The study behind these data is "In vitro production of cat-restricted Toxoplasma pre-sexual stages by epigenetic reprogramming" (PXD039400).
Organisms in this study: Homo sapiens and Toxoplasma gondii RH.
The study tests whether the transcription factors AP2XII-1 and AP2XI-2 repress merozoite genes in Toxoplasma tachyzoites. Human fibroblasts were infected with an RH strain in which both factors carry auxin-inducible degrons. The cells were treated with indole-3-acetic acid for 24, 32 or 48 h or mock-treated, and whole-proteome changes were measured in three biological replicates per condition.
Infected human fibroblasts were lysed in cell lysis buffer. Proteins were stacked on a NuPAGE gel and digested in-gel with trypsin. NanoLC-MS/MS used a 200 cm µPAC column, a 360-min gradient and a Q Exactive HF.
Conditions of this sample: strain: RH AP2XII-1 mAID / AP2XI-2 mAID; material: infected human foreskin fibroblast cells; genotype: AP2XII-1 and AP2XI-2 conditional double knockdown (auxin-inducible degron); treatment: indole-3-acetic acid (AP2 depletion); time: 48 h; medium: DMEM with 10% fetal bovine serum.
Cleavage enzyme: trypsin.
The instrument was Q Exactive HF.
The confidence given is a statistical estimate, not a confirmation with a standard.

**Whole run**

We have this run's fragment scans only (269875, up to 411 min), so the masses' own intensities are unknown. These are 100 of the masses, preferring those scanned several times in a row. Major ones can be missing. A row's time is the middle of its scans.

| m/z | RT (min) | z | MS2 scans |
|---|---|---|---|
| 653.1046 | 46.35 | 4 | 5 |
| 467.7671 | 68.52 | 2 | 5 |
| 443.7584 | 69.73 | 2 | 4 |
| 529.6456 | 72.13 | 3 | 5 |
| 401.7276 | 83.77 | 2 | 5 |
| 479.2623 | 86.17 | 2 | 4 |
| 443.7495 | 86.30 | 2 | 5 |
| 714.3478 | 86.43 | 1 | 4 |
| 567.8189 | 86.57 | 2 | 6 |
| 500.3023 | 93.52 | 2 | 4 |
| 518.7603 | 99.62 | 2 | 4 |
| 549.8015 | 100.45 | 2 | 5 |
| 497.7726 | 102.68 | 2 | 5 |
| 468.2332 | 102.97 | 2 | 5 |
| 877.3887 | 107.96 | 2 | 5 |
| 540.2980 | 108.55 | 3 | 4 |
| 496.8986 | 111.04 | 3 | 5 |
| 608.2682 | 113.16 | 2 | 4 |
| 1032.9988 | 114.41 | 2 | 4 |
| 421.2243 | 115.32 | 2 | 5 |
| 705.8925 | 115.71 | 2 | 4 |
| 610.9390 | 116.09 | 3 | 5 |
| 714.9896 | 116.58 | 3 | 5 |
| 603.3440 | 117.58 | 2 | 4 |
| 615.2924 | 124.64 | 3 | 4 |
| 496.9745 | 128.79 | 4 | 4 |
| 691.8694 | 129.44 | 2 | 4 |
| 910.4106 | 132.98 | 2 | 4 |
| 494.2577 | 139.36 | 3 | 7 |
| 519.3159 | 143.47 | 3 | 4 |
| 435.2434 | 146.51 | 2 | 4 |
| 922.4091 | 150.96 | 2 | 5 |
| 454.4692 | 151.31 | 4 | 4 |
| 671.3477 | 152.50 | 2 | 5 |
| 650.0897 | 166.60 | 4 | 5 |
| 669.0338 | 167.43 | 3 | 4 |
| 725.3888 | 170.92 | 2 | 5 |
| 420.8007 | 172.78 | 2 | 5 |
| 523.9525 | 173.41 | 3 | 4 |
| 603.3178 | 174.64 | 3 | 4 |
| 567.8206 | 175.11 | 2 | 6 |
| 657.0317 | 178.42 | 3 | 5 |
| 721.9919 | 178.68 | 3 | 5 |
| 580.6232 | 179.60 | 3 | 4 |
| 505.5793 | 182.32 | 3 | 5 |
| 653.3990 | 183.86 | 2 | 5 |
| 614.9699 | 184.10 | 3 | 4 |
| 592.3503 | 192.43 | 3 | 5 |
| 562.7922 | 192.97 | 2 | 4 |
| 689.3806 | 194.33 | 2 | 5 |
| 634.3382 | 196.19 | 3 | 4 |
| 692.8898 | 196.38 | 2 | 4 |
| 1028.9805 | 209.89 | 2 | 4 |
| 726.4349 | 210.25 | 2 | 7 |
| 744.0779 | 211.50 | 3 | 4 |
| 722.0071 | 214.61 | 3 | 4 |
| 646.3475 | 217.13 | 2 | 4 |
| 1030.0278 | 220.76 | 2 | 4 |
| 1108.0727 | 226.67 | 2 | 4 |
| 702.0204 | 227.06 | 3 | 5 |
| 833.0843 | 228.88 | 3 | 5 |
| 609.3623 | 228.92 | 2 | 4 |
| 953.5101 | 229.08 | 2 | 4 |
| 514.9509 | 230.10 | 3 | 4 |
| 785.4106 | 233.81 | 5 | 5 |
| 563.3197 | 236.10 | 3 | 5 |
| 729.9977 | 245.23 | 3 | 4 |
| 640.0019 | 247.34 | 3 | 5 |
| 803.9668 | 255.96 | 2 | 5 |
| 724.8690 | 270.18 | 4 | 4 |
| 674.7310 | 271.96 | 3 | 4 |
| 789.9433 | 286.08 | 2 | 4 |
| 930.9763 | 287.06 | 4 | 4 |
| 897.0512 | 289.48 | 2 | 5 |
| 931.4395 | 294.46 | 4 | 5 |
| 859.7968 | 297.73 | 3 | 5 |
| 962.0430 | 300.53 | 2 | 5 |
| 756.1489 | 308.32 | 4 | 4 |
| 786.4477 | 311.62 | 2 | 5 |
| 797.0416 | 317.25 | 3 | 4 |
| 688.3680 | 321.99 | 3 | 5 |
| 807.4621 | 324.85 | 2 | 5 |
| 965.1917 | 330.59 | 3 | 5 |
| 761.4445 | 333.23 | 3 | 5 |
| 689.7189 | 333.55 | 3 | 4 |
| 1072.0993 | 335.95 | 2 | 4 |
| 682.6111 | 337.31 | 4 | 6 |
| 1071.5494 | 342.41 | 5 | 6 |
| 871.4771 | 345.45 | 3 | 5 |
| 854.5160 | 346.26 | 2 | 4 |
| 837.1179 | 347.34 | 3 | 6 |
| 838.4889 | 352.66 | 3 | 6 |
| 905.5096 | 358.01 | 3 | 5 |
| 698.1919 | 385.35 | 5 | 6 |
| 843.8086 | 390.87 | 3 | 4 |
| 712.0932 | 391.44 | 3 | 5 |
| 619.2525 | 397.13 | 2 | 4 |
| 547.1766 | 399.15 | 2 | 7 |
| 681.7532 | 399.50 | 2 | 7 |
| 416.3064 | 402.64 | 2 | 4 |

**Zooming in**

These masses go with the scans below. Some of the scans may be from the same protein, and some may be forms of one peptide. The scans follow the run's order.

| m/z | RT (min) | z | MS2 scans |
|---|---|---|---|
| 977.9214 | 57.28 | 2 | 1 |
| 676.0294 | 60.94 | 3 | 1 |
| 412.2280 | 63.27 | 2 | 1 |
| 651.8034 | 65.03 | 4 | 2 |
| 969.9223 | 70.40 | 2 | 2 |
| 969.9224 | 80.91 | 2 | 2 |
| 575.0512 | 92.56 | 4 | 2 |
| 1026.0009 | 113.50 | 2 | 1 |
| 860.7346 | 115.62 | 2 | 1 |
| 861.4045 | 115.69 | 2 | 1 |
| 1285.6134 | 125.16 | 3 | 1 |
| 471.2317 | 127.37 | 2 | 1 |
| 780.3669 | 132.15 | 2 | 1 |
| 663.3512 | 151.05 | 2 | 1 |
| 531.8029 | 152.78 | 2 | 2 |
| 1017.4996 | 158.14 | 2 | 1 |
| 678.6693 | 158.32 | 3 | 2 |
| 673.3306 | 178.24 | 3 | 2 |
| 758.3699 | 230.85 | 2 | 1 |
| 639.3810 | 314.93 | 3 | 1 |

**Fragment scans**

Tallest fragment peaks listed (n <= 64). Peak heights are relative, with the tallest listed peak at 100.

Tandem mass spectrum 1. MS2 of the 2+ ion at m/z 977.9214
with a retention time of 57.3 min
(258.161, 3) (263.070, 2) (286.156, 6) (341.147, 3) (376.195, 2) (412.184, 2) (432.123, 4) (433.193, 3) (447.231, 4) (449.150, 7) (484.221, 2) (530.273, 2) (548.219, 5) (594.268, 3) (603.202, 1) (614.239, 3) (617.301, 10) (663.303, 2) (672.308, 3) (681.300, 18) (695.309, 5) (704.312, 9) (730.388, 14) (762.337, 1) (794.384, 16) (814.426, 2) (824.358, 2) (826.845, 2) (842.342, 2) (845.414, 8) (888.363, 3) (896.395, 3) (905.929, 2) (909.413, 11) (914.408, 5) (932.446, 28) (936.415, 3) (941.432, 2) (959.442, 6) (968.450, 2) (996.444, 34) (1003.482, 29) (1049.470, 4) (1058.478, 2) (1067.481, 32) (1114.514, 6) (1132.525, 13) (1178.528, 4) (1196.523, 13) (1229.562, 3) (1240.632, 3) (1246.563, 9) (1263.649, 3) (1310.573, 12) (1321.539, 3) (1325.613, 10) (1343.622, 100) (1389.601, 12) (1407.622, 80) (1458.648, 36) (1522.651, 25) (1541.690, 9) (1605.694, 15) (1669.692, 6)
Suggested sequence: VWM[Oxidation]DPNEASDISM[Oxidation]ANSR
Est. probability: 99%
Source protein: 60s ribosomal protein L19, putative (BN1205_083290, B9PTQ0, Toxoplasma gondii)
Ion assignments: 258.161 [a2], 263.070 [internal M[Oxidation]D], 286.156 [b2], 341.147 [internal PNE], 376.195 [y3], 412.184 [internal PNEA], 433.193 [b3], 447.231 [y4], 449.150 [internal WM[Oxidation]D], 484.221 [b4-CH4SO], 530.273 [y5-CH4SO], 548.219 [b4], 594.268 [y5], 614.239 [internal PNEASD], 617.301 [y6-CH4SO], 681.300 [y6], 695.309 [y13-H2O^2], 704.312 [y13^2], 730.388 [y7-CH4SO], 794.384 [y7], 824.358 [b7-CH4SO], 845.414 [y8-CH4SO], 888.363 [b7], 909.413 [y8], 932.446 [y9-CH4SO], 996.444 [y9], 1003.482 [y10-CH4SO], 1049.470 [y10-H2O], 1067.481 [y10], 1132.525 [y11-CH4SO], 1196.523 [y11], 1246.563 [y12-CH4SO], 1310.573 [y12], 1343.622 [y13-CH4SO], 1389.601 [y13-H2O], 1407.622 [y13], 1458.648 [y14-CH4SO], 1522.651 [y14], 1605.694 [y15-CH4SO], 1669.692 [y15]

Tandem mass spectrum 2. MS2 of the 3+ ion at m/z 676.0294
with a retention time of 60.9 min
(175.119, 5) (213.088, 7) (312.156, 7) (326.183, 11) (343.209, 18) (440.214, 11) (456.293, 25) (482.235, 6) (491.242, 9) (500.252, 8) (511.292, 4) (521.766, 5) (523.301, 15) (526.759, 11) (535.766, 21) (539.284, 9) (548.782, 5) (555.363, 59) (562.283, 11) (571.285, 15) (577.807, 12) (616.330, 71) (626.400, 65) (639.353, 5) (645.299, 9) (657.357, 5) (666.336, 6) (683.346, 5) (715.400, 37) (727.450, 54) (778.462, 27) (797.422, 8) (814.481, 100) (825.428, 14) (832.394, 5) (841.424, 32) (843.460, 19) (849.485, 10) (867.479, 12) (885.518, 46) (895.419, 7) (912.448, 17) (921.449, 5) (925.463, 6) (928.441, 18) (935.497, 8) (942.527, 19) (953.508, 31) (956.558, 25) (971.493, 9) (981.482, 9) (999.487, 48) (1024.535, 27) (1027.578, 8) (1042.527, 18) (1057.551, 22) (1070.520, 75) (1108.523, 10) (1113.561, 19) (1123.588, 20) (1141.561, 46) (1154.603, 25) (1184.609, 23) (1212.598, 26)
Suggested sequence: GTDSQRPVSAAAASTAVLPAR
Est. probability: 99%
Source protein: Holocytochrome c-type synthase (BN1205_014500, B9PY27, Toxoplasma gondii)
Ion assignments: 175.119 [y1], 326.183 [y3-NH3], 343.209 [y3], 456.293 [y4], 491.242 [b10-H2O^2], 500.252 [b10^2], 526.759 [b11-H2O^2], 535.766 [b11^2], 555.363 [y5], 562.283 [b12-H2O^2], 571.285 [b12^2], 626.400 [y6], 645.299 [b6], 727.450 [y7], 814.481 [y8], 841.424 [b8], 885.518 [y9], 928.441 [b9], 956.558 [y10], 971.493 [a10], 981.482 [b10-H2O], 999.487 [b10], 1042.527 [a11], 1070.520 [b11], 1113.561 [a12], 1141.561 [b12], 1184.609 [a13], 1212.598 [b13]

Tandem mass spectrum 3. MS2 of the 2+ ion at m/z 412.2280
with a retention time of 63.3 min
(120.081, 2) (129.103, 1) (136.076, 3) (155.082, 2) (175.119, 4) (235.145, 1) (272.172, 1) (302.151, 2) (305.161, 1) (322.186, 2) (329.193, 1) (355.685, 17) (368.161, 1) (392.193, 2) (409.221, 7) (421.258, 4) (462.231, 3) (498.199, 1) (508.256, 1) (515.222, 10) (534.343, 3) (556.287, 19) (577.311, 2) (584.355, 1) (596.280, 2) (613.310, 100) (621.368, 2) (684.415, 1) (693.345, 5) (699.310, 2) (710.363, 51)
Suggested sequence: IPGFYAR
Est. probability: 99%
Source protein: Alba 2 (BN1205_071020, B9PQI5, Toxoplasma gondii)
Ion assignments: 120.081 [F immonium], 136.076 [Y immonium], 155.082 [internal PG], 175.119 [y1], 302.151 [internal PGF], 355.685 [y6^2], 368.161 [internal GFY], 392.193 [y3-NH3], 409.221 [y3], 556.287 [y4], 596.280 [y5-NH3], 613.310 [y5], 710.363 [y6]

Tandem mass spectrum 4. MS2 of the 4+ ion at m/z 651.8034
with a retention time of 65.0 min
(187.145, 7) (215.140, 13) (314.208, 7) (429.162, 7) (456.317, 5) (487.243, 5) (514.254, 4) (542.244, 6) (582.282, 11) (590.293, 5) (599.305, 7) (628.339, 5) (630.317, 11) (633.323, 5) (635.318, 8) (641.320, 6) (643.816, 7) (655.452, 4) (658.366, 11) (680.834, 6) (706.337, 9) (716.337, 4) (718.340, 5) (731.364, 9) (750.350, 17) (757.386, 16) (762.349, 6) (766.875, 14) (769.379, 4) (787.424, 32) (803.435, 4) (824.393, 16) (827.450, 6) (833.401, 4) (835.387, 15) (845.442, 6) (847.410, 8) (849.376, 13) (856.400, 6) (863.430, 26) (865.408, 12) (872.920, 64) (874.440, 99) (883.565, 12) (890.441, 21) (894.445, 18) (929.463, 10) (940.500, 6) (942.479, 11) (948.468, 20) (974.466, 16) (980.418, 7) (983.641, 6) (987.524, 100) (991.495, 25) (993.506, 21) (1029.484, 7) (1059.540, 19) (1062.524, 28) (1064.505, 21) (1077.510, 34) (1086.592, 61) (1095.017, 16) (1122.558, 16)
Suggested sequence: SGSSPSEDLPDATTHEVHEEINPR
Est. probability: 99%
Source protein: Holocytochrome c-type synthase (BN1205_014500, B9PY27, Toxoplasma gondii)
Ion assignments: 429.162 [internal PSED], 542.244 [internal PSEDL], 582.282 [y15^3], 628.339 [y5], 630.317 [y10^2], 680.834 [y11^2], 731.364 [y12^2], 757.386 [y6], 766.875 [y13^2], 824.393 [y14^2], 872.920 [y15^2], 894.445 [y7], 929.463 [y16^2], 993.506 [y8], 1095.017 [y19^2], 1122.558 [y9]
Likely co-fragmented peptide: TLVLSENQIQR (2+, m/z 650.87): 215.140 [b2], 314.208 [b3], 658.366 [y5], 874.440 [y7], 987.524 [y8], 1086.592 [y9]

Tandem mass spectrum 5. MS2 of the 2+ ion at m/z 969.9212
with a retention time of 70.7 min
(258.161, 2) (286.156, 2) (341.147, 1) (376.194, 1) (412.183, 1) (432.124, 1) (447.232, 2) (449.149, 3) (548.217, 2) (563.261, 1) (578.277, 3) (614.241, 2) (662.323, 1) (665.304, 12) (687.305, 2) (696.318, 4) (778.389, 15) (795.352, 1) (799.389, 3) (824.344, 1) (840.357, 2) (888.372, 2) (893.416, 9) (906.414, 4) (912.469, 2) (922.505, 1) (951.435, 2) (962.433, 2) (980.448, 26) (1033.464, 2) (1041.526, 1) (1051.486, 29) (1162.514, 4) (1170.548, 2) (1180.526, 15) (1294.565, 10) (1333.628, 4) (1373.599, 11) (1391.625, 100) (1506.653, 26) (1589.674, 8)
Against scan 1, the neutral mass is about 16.00 Da lighter. Shared peaks include that scan's b2, b4, y3 and y4. Shifted by that mass: that scan's y5 to 578.277, y6 to 665.304, y7 to 778.389, y8 to 893.416, y9 to 980.448.
Suggested sequence: VWM[Oxidation]DPNEASDISMANSR
Est. probability: 99%
Source protein: 60s ribosomal protein L19, putative (BN1205_083290, B9PTQ0, Toxoplasma gondii)
Ion assignments: 258.161 [a2], 286.156 [b2], 341.147 [internal PNE], 376.194 [y3], 412.183 [internal PNEA], 447.232 [y4], 449.149 [internal WM[Oxidation]D], 548.217 [b4], 578.277 [y5], 614.241 [internal PNEASD], 665.304 [y6], 687.305 [y13-H2O^2], 696.318 [y13^2], 778.389 [y7], 893.416 [y8], 962.433 [y9-H2O], 980.448 [y9], 1051.486 [y10], 1162.514 [y11-H2O], 1180.526 [y11], 1294.565 [y12], 1391.625 [y13], 1506.653 [y14]

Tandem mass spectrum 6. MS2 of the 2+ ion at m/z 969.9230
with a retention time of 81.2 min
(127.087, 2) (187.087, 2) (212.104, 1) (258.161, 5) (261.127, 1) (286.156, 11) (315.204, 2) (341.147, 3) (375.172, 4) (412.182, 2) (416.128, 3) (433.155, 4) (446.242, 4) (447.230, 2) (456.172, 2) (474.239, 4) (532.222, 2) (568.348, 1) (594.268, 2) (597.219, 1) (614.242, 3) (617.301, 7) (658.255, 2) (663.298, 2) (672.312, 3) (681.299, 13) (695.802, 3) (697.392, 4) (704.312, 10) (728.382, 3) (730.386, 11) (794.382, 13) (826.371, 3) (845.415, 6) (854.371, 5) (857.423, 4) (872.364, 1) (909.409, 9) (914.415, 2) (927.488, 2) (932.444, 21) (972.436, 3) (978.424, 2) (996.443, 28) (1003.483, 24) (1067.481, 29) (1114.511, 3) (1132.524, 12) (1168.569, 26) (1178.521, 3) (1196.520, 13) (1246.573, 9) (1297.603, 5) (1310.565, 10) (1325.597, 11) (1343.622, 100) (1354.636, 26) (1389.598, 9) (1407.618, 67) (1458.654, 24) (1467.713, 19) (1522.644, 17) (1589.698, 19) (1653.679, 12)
Relative to scan 1, the neutral mass is about 16.00 Da lighter. The peaks in common include scan 1's y8, y9, y10, y11, y12, y13, y13^2 and y14. Moved by the same mass: that scan's b4 to 532.222, b7 to 872.364, y15 to 1653.679.
Suggested sequence: VWMDPNEASDISM[Oxidation]ANSR
Est. probability: 99%
Source protein: 60s ribosomal protein L19, putative (BN1205_083290, B9PTQ0, Toxoplasma gondii)
Ion assignments: 258.161 [a2], 286.156 [b2], 341.147 [internal PNE], 412.182 [internal PNEA], 433.155 [internal WMD], 447.230 [y4], 456.172 [internal DPNE], 532.222 [b4], 594.268 [y5], 614.242 [internal PNEASD], 617.301 [y6-CH4SO], 672.312 [y13-CH4SO^2], 681.299 [y6], 695.802 [y13-NH3^2], 704.312 [y13^2], 730.386 [y7-CH4SO], 794.382 [y7], 845.415 [y8-CH4SO], 872.364 [b7], 909.409 [y8], 932.444 [y9-CH4SO], 978.424 [y9-H2O], 996.443 [y9], 1003.483 [y10-CH4SO], 1067.481 [y10], 1132.524 [y11-CH4SO], 1178.521 [y11-H2O], 1196.520 [y11], 1246.573 [y12-CH4SO], 1310.565 [y12], 1343.622 [y13-CH4SO], 1389.598 [y13-H2O], 1407.618 [y13], 1458.654 [y14-CH4SO], 1522.644 [y14], 1653.679 [y15]

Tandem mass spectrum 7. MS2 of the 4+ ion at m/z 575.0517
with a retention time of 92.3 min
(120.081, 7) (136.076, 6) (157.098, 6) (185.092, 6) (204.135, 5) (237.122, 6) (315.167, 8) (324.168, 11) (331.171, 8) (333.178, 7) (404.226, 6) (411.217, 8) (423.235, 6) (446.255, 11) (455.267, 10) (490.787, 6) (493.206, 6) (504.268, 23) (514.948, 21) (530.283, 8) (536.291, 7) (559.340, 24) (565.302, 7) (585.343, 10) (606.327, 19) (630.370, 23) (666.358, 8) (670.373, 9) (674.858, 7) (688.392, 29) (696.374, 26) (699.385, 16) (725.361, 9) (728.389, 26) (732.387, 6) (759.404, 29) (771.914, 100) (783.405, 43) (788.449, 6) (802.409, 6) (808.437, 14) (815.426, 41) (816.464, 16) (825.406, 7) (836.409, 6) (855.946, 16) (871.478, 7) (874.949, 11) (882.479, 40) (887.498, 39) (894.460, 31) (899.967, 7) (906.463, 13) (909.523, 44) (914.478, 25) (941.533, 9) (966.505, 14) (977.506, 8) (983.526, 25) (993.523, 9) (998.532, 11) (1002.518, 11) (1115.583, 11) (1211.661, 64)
Suggested sequence: FAPSPSPAPPHPSLVSPTHAFR
Est. probability: 90%
Source protein: Holocytochrome c-type synthase (BN1205_014500, B9PY27, Toxoplasma gondii)
Ion assignments: 120.081 [F immonium], 514.948 [y14^3], 530.283 [y4], 606.327 [y11^2], 666.358 [y12-NH3^2], 674.858 [y12^2], 728.389 [y6], 771.914 [y14^2], 815.426 [y7], 855.946 [y16^2], 914.478 [y8], 1211.661 [y11]

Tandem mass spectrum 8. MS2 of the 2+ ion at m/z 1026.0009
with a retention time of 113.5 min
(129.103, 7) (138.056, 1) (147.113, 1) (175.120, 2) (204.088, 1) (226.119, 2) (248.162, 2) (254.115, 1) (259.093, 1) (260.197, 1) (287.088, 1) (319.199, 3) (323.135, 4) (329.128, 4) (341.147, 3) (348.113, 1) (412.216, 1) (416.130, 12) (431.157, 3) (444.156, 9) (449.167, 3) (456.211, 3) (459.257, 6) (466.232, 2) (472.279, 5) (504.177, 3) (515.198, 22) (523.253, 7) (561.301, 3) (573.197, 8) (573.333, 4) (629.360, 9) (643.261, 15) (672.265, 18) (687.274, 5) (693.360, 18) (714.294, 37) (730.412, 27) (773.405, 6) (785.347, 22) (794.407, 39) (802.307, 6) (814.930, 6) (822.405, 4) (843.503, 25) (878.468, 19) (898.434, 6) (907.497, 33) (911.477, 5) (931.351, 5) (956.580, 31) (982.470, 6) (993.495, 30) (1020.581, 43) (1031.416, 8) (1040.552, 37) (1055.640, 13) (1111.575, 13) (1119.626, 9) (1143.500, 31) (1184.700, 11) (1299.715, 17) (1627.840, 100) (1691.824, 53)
Suggested sequence: DDKPAC[Carbamidomethyl]DEVIITGLGM[Oxidation]ATK via the M+1 peak
Est. probability: 99%
Source protein: Alba 2 (BN1205_071020, B9PQI5, Toxoplasma gondii)
Ion assignments: 129.103 [y1-H2O], 147.113 [y1], 248.162 [y2], 319.199 [y3], 329.128 [internal PAC[Carbamidomethyl]], 341.147 [b3-H2O], 412.216 [internal DKPA], 444.156 [internal PAC[Carbamidomethyl]D], 456.211 [b4], 459.257 [y5-CH4SO], 466.232 [y4], 504.177 [internal C[Carbamidomethyl]DEV], 523.253 [y5], 573.197 [internal PAC[Carbamidomethyl]DE], 629.360 [y7-CH4SO], 672.265 [internal PAC[Carbamidomethyl]DEV], 687.274 [b6], 693.360 [y7], 730.412 [y8-CH4SO], 794.407 [y8], 802.307 [b7], 907.497 [y9], 931.351 [b8], 956.580 [y10-CH4SO], 993.495 [prec-CH4SO^2], 1020.581 [y10], 1055.640 [y11-CH4SO], 1119.626 [y11], 1143.500 [b10], 1299.715 [y13-CH4SO], 1627.840 [y16-CH4SO], 1691.824 [y16]

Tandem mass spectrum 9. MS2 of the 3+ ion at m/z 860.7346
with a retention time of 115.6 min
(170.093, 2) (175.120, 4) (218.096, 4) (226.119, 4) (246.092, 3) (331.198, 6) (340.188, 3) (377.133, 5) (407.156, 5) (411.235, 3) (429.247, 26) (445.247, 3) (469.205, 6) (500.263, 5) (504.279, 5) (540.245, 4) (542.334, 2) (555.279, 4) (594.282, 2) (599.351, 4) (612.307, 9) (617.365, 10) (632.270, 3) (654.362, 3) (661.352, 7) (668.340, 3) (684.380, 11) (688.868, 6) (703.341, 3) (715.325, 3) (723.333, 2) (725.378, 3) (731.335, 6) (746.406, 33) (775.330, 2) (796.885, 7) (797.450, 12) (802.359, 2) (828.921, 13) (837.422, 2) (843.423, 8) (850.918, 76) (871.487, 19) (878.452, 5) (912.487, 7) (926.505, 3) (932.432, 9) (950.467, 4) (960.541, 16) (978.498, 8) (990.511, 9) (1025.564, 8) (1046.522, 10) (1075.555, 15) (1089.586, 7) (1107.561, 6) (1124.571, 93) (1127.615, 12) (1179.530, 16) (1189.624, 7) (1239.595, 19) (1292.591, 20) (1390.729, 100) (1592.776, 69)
Suggested sequence: NMMPEISNAPQQDPDDLALSTHR
Est. probability: 90%
Source protein: Holocytochrome c-type synthase (BN1205_014500, B9PY27, Toxoplasma gondii)
Ion assignments: 175.120 [y1], 218.096 [a2], 246.092 [b2], 340.188 [internal PEI], 377.133 [b3], 469.205 [internal PQQD], 500.263 [y4], 684.380 [y6], 796.885 [y14^2], 797.450 [y7], 912.487 [y8], 1107.561 [y10-NH3], 1124.571 [y10], 1239.595 [y11], 1592.776 [y14]

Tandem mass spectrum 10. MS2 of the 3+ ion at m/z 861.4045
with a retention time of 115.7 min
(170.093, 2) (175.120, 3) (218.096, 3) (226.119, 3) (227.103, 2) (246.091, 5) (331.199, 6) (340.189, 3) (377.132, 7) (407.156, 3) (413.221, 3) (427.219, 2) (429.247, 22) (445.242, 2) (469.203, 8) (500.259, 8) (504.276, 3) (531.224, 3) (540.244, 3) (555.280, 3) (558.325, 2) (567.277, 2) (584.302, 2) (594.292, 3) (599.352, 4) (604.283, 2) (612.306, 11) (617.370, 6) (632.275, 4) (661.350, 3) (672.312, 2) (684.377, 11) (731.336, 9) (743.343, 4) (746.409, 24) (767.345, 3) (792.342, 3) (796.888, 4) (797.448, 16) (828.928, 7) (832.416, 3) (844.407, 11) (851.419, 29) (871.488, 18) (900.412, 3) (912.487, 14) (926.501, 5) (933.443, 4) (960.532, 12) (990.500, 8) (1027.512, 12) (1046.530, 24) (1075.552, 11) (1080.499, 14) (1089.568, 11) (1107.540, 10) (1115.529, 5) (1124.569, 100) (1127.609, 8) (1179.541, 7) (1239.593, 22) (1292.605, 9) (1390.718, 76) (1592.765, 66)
Suggested sequence: NMMPEISNAPQQDPDDLALSTHR via the M+2 peak
Est. probability: 85%
Not ruled out: NMMPEISN[Deamidated]APQQDPDDLALSTHR via the M+1 peak, 15%
A deamidated peptide is hard to tell from a heavier isotope of the unmodified one.
Source protein: Holocytochrome c-type synthase (BN1205_014500, B9PY27, Toxoplasma gondii)
Ion assignments, taking the likeliest candidate: 175.120 [y1], 218.096 [a2], 226.119 [internal PQ], 227.103 [internal PE], 246.091 [b2], 340.189 [internal PEI], 377.132 [b3], 413.221 [y3], 427.219 [internal PEIS], 469.203 [internal PQQD], 500.259 [y4], 684.377 [y6], 796.888 [y14^2], 832.416 [y15^2], 912.487 [y8], 1027.512 [y9], 1107.540 [y10-NH3], 1124.569 [y10], 1239.593 [y11], 1592.765 [y14]

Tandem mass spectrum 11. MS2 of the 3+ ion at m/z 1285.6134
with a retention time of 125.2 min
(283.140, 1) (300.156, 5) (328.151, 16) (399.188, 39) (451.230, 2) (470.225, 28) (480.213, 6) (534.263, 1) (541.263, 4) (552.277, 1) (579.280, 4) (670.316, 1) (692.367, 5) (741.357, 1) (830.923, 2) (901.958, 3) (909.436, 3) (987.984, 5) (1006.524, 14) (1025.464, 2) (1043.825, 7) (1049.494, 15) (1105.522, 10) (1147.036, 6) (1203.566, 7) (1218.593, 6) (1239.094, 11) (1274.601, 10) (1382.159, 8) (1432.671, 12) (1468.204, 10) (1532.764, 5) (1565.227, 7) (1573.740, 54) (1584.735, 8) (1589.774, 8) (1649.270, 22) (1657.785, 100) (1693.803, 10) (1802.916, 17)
Suggested sequence: [Acetyl]-ADVAAAPAPNATSQAANSTEGDAAAGSARPDNSILVSMDK
Est. probability: 99%
Source protein: Alba 2 (BN1205_071020, B9PQI5, Toxoplasma gondii)
Ion assignments: 283.140 [internal APN], 300.156 [a3], 328.151 [b3], 399.188 [b4], 451.230 [internal PAPNA], 470.225 [b5], 480.213 [y4], 541.263 [b6], 552.277 [y10-H2O^2], 579.280 [y5], 692.367 [y6], 830.923 [y16^2], 901.958 [y18^2], 987.984 [y20^2], 1006.524 [y9], 1203.566 [y24^2], 1239.094 [y25^2], 1274.601 [y26^2], 1382.159 [y28^2], 1432.671 [y29^2], 1468.204 [y30^2], 1532.764 [y14], 1565.227 [y32-NH3^2], 1573.740 [y32^2], 1649.270 [y34-NH3^2], 1657.785 [y34^2], 1802.916 [y18]

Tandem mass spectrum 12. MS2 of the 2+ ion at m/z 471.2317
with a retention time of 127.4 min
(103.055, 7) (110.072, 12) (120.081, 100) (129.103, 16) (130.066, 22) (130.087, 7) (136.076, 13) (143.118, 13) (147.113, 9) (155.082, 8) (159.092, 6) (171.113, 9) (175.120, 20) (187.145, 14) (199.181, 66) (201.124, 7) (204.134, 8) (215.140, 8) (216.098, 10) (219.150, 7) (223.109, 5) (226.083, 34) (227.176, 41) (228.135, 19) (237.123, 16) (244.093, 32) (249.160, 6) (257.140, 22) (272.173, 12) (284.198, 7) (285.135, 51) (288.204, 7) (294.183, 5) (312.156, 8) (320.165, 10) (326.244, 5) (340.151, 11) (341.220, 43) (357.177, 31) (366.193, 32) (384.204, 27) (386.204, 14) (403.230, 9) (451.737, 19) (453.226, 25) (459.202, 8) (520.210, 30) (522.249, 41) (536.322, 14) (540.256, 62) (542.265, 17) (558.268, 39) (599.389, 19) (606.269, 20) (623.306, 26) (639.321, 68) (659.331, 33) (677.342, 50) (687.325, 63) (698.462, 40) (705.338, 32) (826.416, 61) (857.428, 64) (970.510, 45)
Suggested sequence: HFVSSFFA
Est. probability: 95%
Source protein: Holocytochrome c-type synthase (BN1205_014500, B9PY27, Toxoplasma gondii)
Ion assignments: 110.072 [H immonium], 120.081 [F immonium], 237.123 [y2], 257.140 [a2], 285.135 [b2], 366.193 [b3-H2O], 384.204 [b3], 453.226 [b4-H2O], 540.256 [b5-H2O], 558.268 [b5], 639.321 [y6-H2O], 677.342 [a6], 687.325 [b6-H2O], 705.338 [b6]

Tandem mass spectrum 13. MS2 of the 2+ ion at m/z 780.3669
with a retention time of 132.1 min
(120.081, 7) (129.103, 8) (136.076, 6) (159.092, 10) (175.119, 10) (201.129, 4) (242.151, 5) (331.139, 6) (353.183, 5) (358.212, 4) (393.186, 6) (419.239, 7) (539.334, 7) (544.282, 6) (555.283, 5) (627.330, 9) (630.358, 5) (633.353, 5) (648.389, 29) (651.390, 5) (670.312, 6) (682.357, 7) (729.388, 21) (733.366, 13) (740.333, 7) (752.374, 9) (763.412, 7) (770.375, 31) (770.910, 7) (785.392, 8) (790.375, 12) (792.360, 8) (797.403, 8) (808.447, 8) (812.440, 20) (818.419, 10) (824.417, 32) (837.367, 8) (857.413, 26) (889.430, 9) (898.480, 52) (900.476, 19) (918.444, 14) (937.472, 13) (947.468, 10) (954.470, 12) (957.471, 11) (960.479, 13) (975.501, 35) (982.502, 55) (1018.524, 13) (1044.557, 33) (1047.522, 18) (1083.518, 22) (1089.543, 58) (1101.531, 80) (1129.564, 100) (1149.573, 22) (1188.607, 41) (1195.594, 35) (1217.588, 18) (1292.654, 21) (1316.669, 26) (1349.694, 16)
Suggested sequence: SGWQPFSPEYAYK
Est. probability: 75%
Not ruled out: other, 25%
Source protein: ELM2 domain-containing protein (BN1205_022990, A0A0F7V2F8, Toxoplasma gondii), if the peptide is right
Ion assignments: 120.081 [F immonium], 129.103 [y1-H2O], 136.076 [Y immonium], 159.092 [W immonium], 331.139 [b3], 544.282 [y4], 752.374 [y6-H2O], 770.375 [y6], 857.413 [y7], 1083.518 [y9-H2O], 1101.531 [y9]

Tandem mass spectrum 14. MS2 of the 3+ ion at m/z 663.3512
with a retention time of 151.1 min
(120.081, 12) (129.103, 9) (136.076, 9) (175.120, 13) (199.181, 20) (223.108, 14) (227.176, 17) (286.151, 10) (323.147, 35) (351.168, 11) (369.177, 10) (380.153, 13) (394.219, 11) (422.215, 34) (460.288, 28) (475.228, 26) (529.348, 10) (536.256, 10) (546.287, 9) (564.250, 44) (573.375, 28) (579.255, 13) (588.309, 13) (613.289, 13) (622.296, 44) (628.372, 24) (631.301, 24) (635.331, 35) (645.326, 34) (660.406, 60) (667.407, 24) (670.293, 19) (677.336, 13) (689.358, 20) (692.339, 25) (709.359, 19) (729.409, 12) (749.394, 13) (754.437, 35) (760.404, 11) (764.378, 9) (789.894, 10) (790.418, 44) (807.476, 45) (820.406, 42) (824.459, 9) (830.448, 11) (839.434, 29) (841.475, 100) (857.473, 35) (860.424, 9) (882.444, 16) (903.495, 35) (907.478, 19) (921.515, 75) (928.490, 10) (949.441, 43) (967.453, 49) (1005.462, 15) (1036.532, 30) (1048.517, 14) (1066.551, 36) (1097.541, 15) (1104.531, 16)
Suggested sequence: ETTQHLQEVNFSLLATR via the M+1 peak
Est. probability: 90%
Source protein: ELM2 domain-containing protein (BN1205_022990, A0A0F7V2F8, Toxoplasma gondii)
Ion assignments: 120.081 [F immonium], 175.120 [y1], 460.288 [y4], 475.228 [b8-H2O^2], 573.375 [y5], 579.255 [b5-H2O], 660.406 [y6], 692.339 [b6-H2O], 764.378 [b13^2], 807.476 [y7], 820.406 [b7-H2O], 921.515 [y8], 949.441 [b8-H2O], 967.453 [b8], 1048.517 [b9-H2O]

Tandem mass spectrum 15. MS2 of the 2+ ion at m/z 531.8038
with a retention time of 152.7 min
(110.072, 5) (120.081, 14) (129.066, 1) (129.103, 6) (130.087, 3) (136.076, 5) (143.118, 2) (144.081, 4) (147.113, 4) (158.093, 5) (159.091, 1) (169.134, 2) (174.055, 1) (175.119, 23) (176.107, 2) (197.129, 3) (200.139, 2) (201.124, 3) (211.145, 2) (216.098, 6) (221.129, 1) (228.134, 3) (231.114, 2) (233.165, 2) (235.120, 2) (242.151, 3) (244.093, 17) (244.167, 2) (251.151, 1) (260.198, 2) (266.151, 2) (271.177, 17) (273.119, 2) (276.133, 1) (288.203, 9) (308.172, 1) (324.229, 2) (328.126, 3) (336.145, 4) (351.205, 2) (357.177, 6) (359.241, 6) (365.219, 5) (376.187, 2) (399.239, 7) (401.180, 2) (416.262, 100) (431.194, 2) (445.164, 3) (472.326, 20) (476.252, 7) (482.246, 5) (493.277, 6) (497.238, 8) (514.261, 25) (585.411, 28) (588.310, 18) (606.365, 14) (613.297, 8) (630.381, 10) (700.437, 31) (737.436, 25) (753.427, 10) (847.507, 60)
Suggested sequence: TNFDIIALR
Est. probability: 99%
Source protein: Putative chaperone clp (TGRH88_086470, A0A7J6KH00, Toxoplasma gondii)
Ion assignments: 120.081 [F immonium], 158.093 [y1-NH3], 175.119 [y1], 216.098 [b2], 271.177 [y2-NH3], 288.203 [y2], 359.241 [y3], 376.187 [internal FDI], 472.326 [y4], 585.411 [y5], 700.437 [y6], 847.507 [y7]

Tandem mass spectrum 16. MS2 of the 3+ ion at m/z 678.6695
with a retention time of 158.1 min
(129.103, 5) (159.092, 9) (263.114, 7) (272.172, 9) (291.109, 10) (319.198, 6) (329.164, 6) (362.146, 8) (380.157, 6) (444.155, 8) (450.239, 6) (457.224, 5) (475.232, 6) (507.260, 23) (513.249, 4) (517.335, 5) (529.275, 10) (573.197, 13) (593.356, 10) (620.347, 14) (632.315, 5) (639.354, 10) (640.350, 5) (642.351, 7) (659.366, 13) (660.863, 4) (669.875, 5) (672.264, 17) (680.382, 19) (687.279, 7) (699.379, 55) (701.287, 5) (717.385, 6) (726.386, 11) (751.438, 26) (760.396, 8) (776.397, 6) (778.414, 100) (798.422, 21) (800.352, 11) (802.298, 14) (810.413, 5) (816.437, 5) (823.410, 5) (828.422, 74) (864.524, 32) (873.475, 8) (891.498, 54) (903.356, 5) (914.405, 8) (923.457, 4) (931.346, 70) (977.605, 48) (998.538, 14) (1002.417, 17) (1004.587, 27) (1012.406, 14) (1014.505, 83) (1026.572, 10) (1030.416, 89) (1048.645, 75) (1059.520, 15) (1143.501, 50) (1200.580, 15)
Suggested sequence: DDKPAC[Carbamidomethyl]DEVIITGLGMATK
Est. probability: 99%
Source protein: Alba 2 (BN1205_071020, B9PQI5, Toxoplasma gondii)
Ion assignments: 129.103 [y1-H2O], 319.198 [y3], 444.155 [internal PAC[Carbamidomethyl]D], 450.239 [y4], 457.224 [internal KPAC[Carbamidomethyl]], 507.260 [y5], 573.197 [internal PAC[Carbamidomethyl]DE], 620.347 [y6], 672.264 [internal PAC[Carbamidomethyl]DEV], 687.279 [b6], 760.396 [y8-H2O], 778.414 [y8], 802.298 [b7], 891.498 [y9], 903.356 [a8], 931.346 [b8], 1002.417 [a9], 1004.587 [y10], 1012.406 [b9-H2O], 1030.416 [b9], 1143.501 [b10]
Likely co-fragmented peptide: GVWWEGLQEPR (2+, m/z 678.84): 272.172 [y2], 529.275 [y4], 699.379 [y6], 828.422 [y7], 1014.505 [y8], 1200.580 [y9]

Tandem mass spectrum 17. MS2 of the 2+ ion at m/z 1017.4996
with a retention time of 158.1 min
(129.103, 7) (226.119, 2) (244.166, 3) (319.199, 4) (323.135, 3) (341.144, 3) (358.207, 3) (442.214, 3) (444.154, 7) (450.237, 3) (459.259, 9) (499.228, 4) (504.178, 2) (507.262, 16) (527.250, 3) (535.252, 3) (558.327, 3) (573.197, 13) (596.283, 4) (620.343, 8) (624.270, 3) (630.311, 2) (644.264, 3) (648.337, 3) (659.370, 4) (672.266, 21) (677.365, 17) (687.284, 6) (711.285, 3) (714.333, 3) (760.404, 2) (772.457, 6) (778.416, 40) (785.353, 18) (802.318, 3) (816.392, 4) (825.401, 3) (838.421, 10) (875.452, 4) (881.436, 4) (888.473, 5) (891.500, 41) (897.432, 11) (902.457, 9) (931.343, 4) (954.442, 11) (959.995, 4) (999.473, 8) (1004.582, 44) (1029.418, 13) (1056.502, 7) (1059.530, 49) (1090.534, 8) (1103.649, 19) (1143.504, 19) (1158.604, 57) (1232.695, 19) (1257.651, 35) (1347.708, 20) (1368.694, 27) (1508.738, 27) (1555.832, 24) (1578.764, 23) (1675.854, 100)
The same neutral mass as scan 16, in a different charge state and at about the same time. Recurring here: that scan's b10, y3, y4, y5, y6, y8, y9 and y10.
Suggested sequence: DDKPAC[Carbamidomethyl]DEVIITGLGMATK
Est. probability: 99%
Source protein: Alba 2 (BN1205_071020, B9PQI5, Toxoplasma gondii)
Ion assignments: 129.103 [y1-H2O], 319.199 [y3], 341.144 [b3-H2O], 444.154 [internal PAC[Carbamidomethyl]D], 450.237 [y4], 504.178 [internal C[Carbamidomethyl]DEV], 507.262 [y5], 527.250 [b5], 573.197 [internal PAC[Carbamidomethyl]DE], 620.343 [y6], 672.266 [internal PAC[Carbamidomethyl]DEV], 677.365 [y7], 687.284 [b6], 760.404 [y8-H2O], 778.416 [y8], 802.318 [b7], 838.421 [y16^2], 891.500 [y9], 902.457 [y17^2], 931.343 [b8], 959.995 [y18^2], 1004.582 [y10], 1103.649 [y11], 1143.504 [b10], 1232.695 [y12], 1347.708 [y13], 1578.764 [y15], 1675.854 [y16]

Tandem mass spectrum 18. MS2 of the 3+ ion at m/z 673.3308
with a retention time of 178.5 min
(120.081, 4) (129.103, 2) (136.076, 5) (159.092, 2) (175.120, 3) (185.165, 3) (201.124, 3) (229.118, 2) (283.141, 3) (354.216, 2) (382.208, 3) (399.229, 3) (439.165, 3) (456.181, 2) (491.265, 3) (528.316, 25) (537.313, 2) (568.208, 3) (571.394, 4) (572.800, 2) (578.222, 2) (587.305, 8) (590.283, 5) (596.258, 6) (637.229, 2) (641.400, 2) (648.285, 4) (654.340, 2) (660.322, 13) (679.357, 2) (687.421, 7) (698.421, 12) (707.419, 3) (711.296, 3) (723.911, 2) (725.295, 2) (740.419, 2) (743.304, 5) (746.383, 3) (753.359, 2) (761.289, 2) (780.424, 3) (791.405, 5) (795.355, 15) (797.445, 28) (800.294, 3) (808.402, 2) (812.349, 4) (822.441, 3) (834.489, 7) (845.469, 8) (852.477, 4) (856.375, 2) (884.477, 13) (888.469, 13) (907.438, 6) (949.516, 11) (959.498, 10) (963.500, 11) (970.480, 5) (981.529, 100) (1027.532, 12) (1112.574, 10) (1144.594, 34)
Suggested sequence: TGEDATWIYPSPLQFHR
Est. probability: 90%
Source protein: Holocytochrome c-type synthase (BN1205_014500, B9PY27, Toxoplasma gondii)
Ion assignments: 120.081 [F immonium], 136.076 [Y immonium], 159.092 [W immonium], 175.120 [y1], 399.229 [y6^2], 491.265 [y8^2], 572.800 [y9^2], 587.305 [y4], 743.304 [b7-H2O], 780.424 [y6-NH3], 797.445 [y6], 884.477 [y7], 981.529 [y8], 1144.594 [y9]
Likely co-fragmented peptide: M[Oxidation]YQESYLDEFGIPANVK (3+, m/z 673.99): 439.165 [b3], 528.316 [y5], 568.208 [b4], 641.400 [y6], 698.421 [y7]

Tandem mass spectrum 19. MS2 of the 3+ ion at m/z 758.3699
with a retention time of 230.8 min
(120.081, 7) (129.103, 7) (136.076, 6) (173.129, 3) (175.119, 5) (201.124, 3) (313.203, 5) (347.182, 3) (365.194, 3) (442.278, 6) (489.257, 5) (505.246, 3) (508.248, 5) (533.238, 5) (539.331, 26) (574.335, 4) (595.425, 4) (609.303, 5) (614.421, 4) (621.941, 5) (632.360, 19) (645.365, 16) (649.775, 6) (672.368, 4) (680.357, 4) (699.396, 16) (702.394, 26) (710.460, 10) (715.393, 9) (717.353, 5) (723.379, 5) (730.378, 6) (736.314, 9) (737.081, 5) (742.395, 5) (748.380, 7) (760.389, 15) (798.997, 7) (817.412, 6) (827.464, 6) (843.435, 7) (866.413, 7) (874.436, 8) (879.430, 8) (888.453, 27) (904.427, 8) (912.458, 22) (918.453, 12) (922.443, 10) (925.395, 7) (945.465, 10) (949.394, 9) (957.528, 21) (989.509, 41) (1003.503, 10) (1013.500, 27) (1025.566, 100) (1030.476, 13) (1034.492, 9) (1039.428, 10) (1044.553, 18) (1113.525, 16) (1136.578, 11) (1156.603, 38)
Suggested sequence: HQVPAVPPFFLDSTC[Carbamidomethyl]AWDGK via the M+1 peak
Est. probability: 35%
Not ruled out: other, 65%
Source protein: ELM2 domain-containing protein (BN1205_022990, A0A0F7V2F8, Toxoplasma gondii), if the peptide is right
Ion assignments: 120.081 [F immonium], 129.103 [y1-H2O], 347.182 [b3-H2O], 365.194 [b3], 505.246 [y4], 632.360 [b6], 736.314 [y6], 760.389 [b14-NH3^2], 945.465 [y17-H2O^2], 1039.428 [y9]

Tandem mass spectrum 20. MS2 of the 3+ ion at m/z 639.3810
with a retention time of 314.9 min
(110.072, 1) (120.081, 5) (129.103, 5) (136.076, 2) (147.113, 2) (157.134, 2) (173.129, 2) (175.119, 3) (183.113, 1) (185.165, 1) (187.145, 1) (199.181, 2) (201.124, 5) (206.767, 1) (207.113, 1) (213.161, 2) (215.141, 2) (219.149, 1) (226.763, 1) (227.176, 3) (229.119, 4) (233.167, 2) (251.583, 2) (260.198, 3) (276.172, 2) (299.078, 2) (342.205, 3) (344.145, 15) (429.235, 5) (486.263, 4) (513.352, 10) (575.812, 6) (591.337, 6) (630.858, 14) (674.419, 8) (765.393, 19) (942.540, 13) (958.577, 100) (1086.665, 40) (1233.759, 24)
Suggested sequence: LDDIIIFKPLNINFLK
Est. probability: 90%
Source protein: Putative chaperone clp (TGRH88_086470, A0A7J6KH00, Toxoplasma gondii)
Ion assignments: 120.081 [F immonium], 129.103 [y1-H2O], 147.113 [y1], 199.181 [internal II-CO], 201.124 [a2], 227.176 [internal II], 229.119 [b2], 260.198 [y2], 276.172 [internal FK], 342.205 [internal DII], 344.145 [b3], 958.577 [b8], 1086.665 [y9], 1233.759 [y10]

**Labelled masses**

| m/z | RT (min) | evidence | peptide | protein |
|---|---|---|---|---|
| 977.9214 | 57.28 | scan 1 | VWM[Oxidation]DPNEASDISM[Oxidation]ANSR | 60s ribosomal protein L19, putative (B9PTQ0) |
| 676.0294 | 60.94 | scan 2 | GTDSQRPVSAAAASTAVLPAR | Holocytochrome c-type synthase (B9PY27) |
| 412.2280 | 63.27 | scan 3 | IPGFYAR | Alba 2 (B9PQI5) |
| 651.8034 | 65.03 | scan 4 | SGSSPSEDLPDATTHEVHEEINPR | Holocytochrome c-type synthase (B9PY27) |
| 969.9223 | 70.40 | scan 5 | VWM[Oxidation]DPNEASDISMANSR | 60s ribosomal protein L19, putative (B9PTQ0) |
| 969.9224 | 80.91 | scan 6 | VWMDPNEASDISM[Oxidation]ANSR | 60s ribosomal protein L19, putative (B9PTQ0) |
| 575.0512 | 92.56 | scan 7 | FAPSPSPAPPHPSLVSPTHAFR | Holocytochrome c-type synthase (B9PY27) |
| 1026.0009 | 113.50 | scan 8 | DDKPAC[Carbamidomethyl]DEVIITGLGM[Oxidation]ATK via the M+1 peak | Alba 2 (B9PQI5) |
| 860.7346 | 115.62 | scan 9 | NMMPEISNAPQQDPDDLALSTHR | Holocytochrome c-type synthase (B9PY27) |
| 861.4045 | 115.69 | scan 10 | NMMPEISNAPQQDPDDLALSTHR via the M+2 peak | Holocytochrome c-type synthase (B9PY27) |
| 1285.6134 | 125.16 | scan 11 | [Acetyl]-ADVAAAPAPNATSQAANSTEGDAAAGSARPDNSILVSMDK | Alba 2 (B9PQI5) |
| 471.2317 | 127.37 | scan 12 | HFVSSFFA | Holocytochrome c-type synthase (B9PY27) |
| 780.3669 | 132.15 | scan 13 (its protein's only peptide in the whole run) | SGWQPFSPEYAYK (uncertain) | ELM2 domain-containing protein (A0A0F7V2F8), if the peptide is right (rests on one peptide) |
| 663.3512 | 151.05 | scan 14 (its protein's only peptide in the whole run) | ETTQHLQEVNFSLLATR via the M+1 peak | ELM2 domain-containing protein (A0A0F7V2F8) (rests on one peptide) |
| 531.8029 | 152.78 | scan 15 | TNFDIIALR | Putative chaperone clp (A0A7J6KH00) |
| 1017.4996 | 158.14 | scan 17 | DDKPAC[Carbamidomethyl]DEVIITGLGMATK | Alba 2 (B9PQI5) |
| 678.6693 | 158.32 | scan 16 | DDKPAC[Carbamidomethyl]DEVIITGLGMATK | Alba 2 (B9PQI5) |
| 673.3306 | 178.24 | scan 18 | TGEDATWIYPSPLQFHR | Holocytochrome c-type synthase (B9PY27) |
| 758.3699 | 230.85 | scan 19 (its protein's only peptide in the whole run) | HQVPAVPPFFLDSTC[Carbamidomethyl]AWDGK via the M+1 peak (only a guess) | ELM2 domain-containing protein (A0A0F7V2F8), if the peptide is right (rests on one peptide) |
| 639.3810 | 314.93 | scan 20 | LDDIIIFKPLNINFLK | Putative chaperone clp (A0A7J6KH00) |

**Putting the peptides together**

- Scans 2, 4, 7, 9, 10, 12 and 18: 6 peptides of Holocytochrome c-type synthase (BN1205_014500, B9PY27, Toxoplasma gondii). These scans cover residues 116-158, 193-239, 247-263 and 392-399 of its 399 residues.
- Scans 3, 8, 11, 16 and 17: 3 peptides of Alba 2 (BN1205_071020, B9PQI5, Toxoplasma gondii). These scans cover residues 2-48 and 58-76 of its 148 residues.
- Scans 15 and 20: 2 peptides of Putative chaperone clp (TGRH88_086470, A0A7J6KH00, Toxoplasma gondii). These scans cover residues 436-444 and 647-662 of its 754 residues.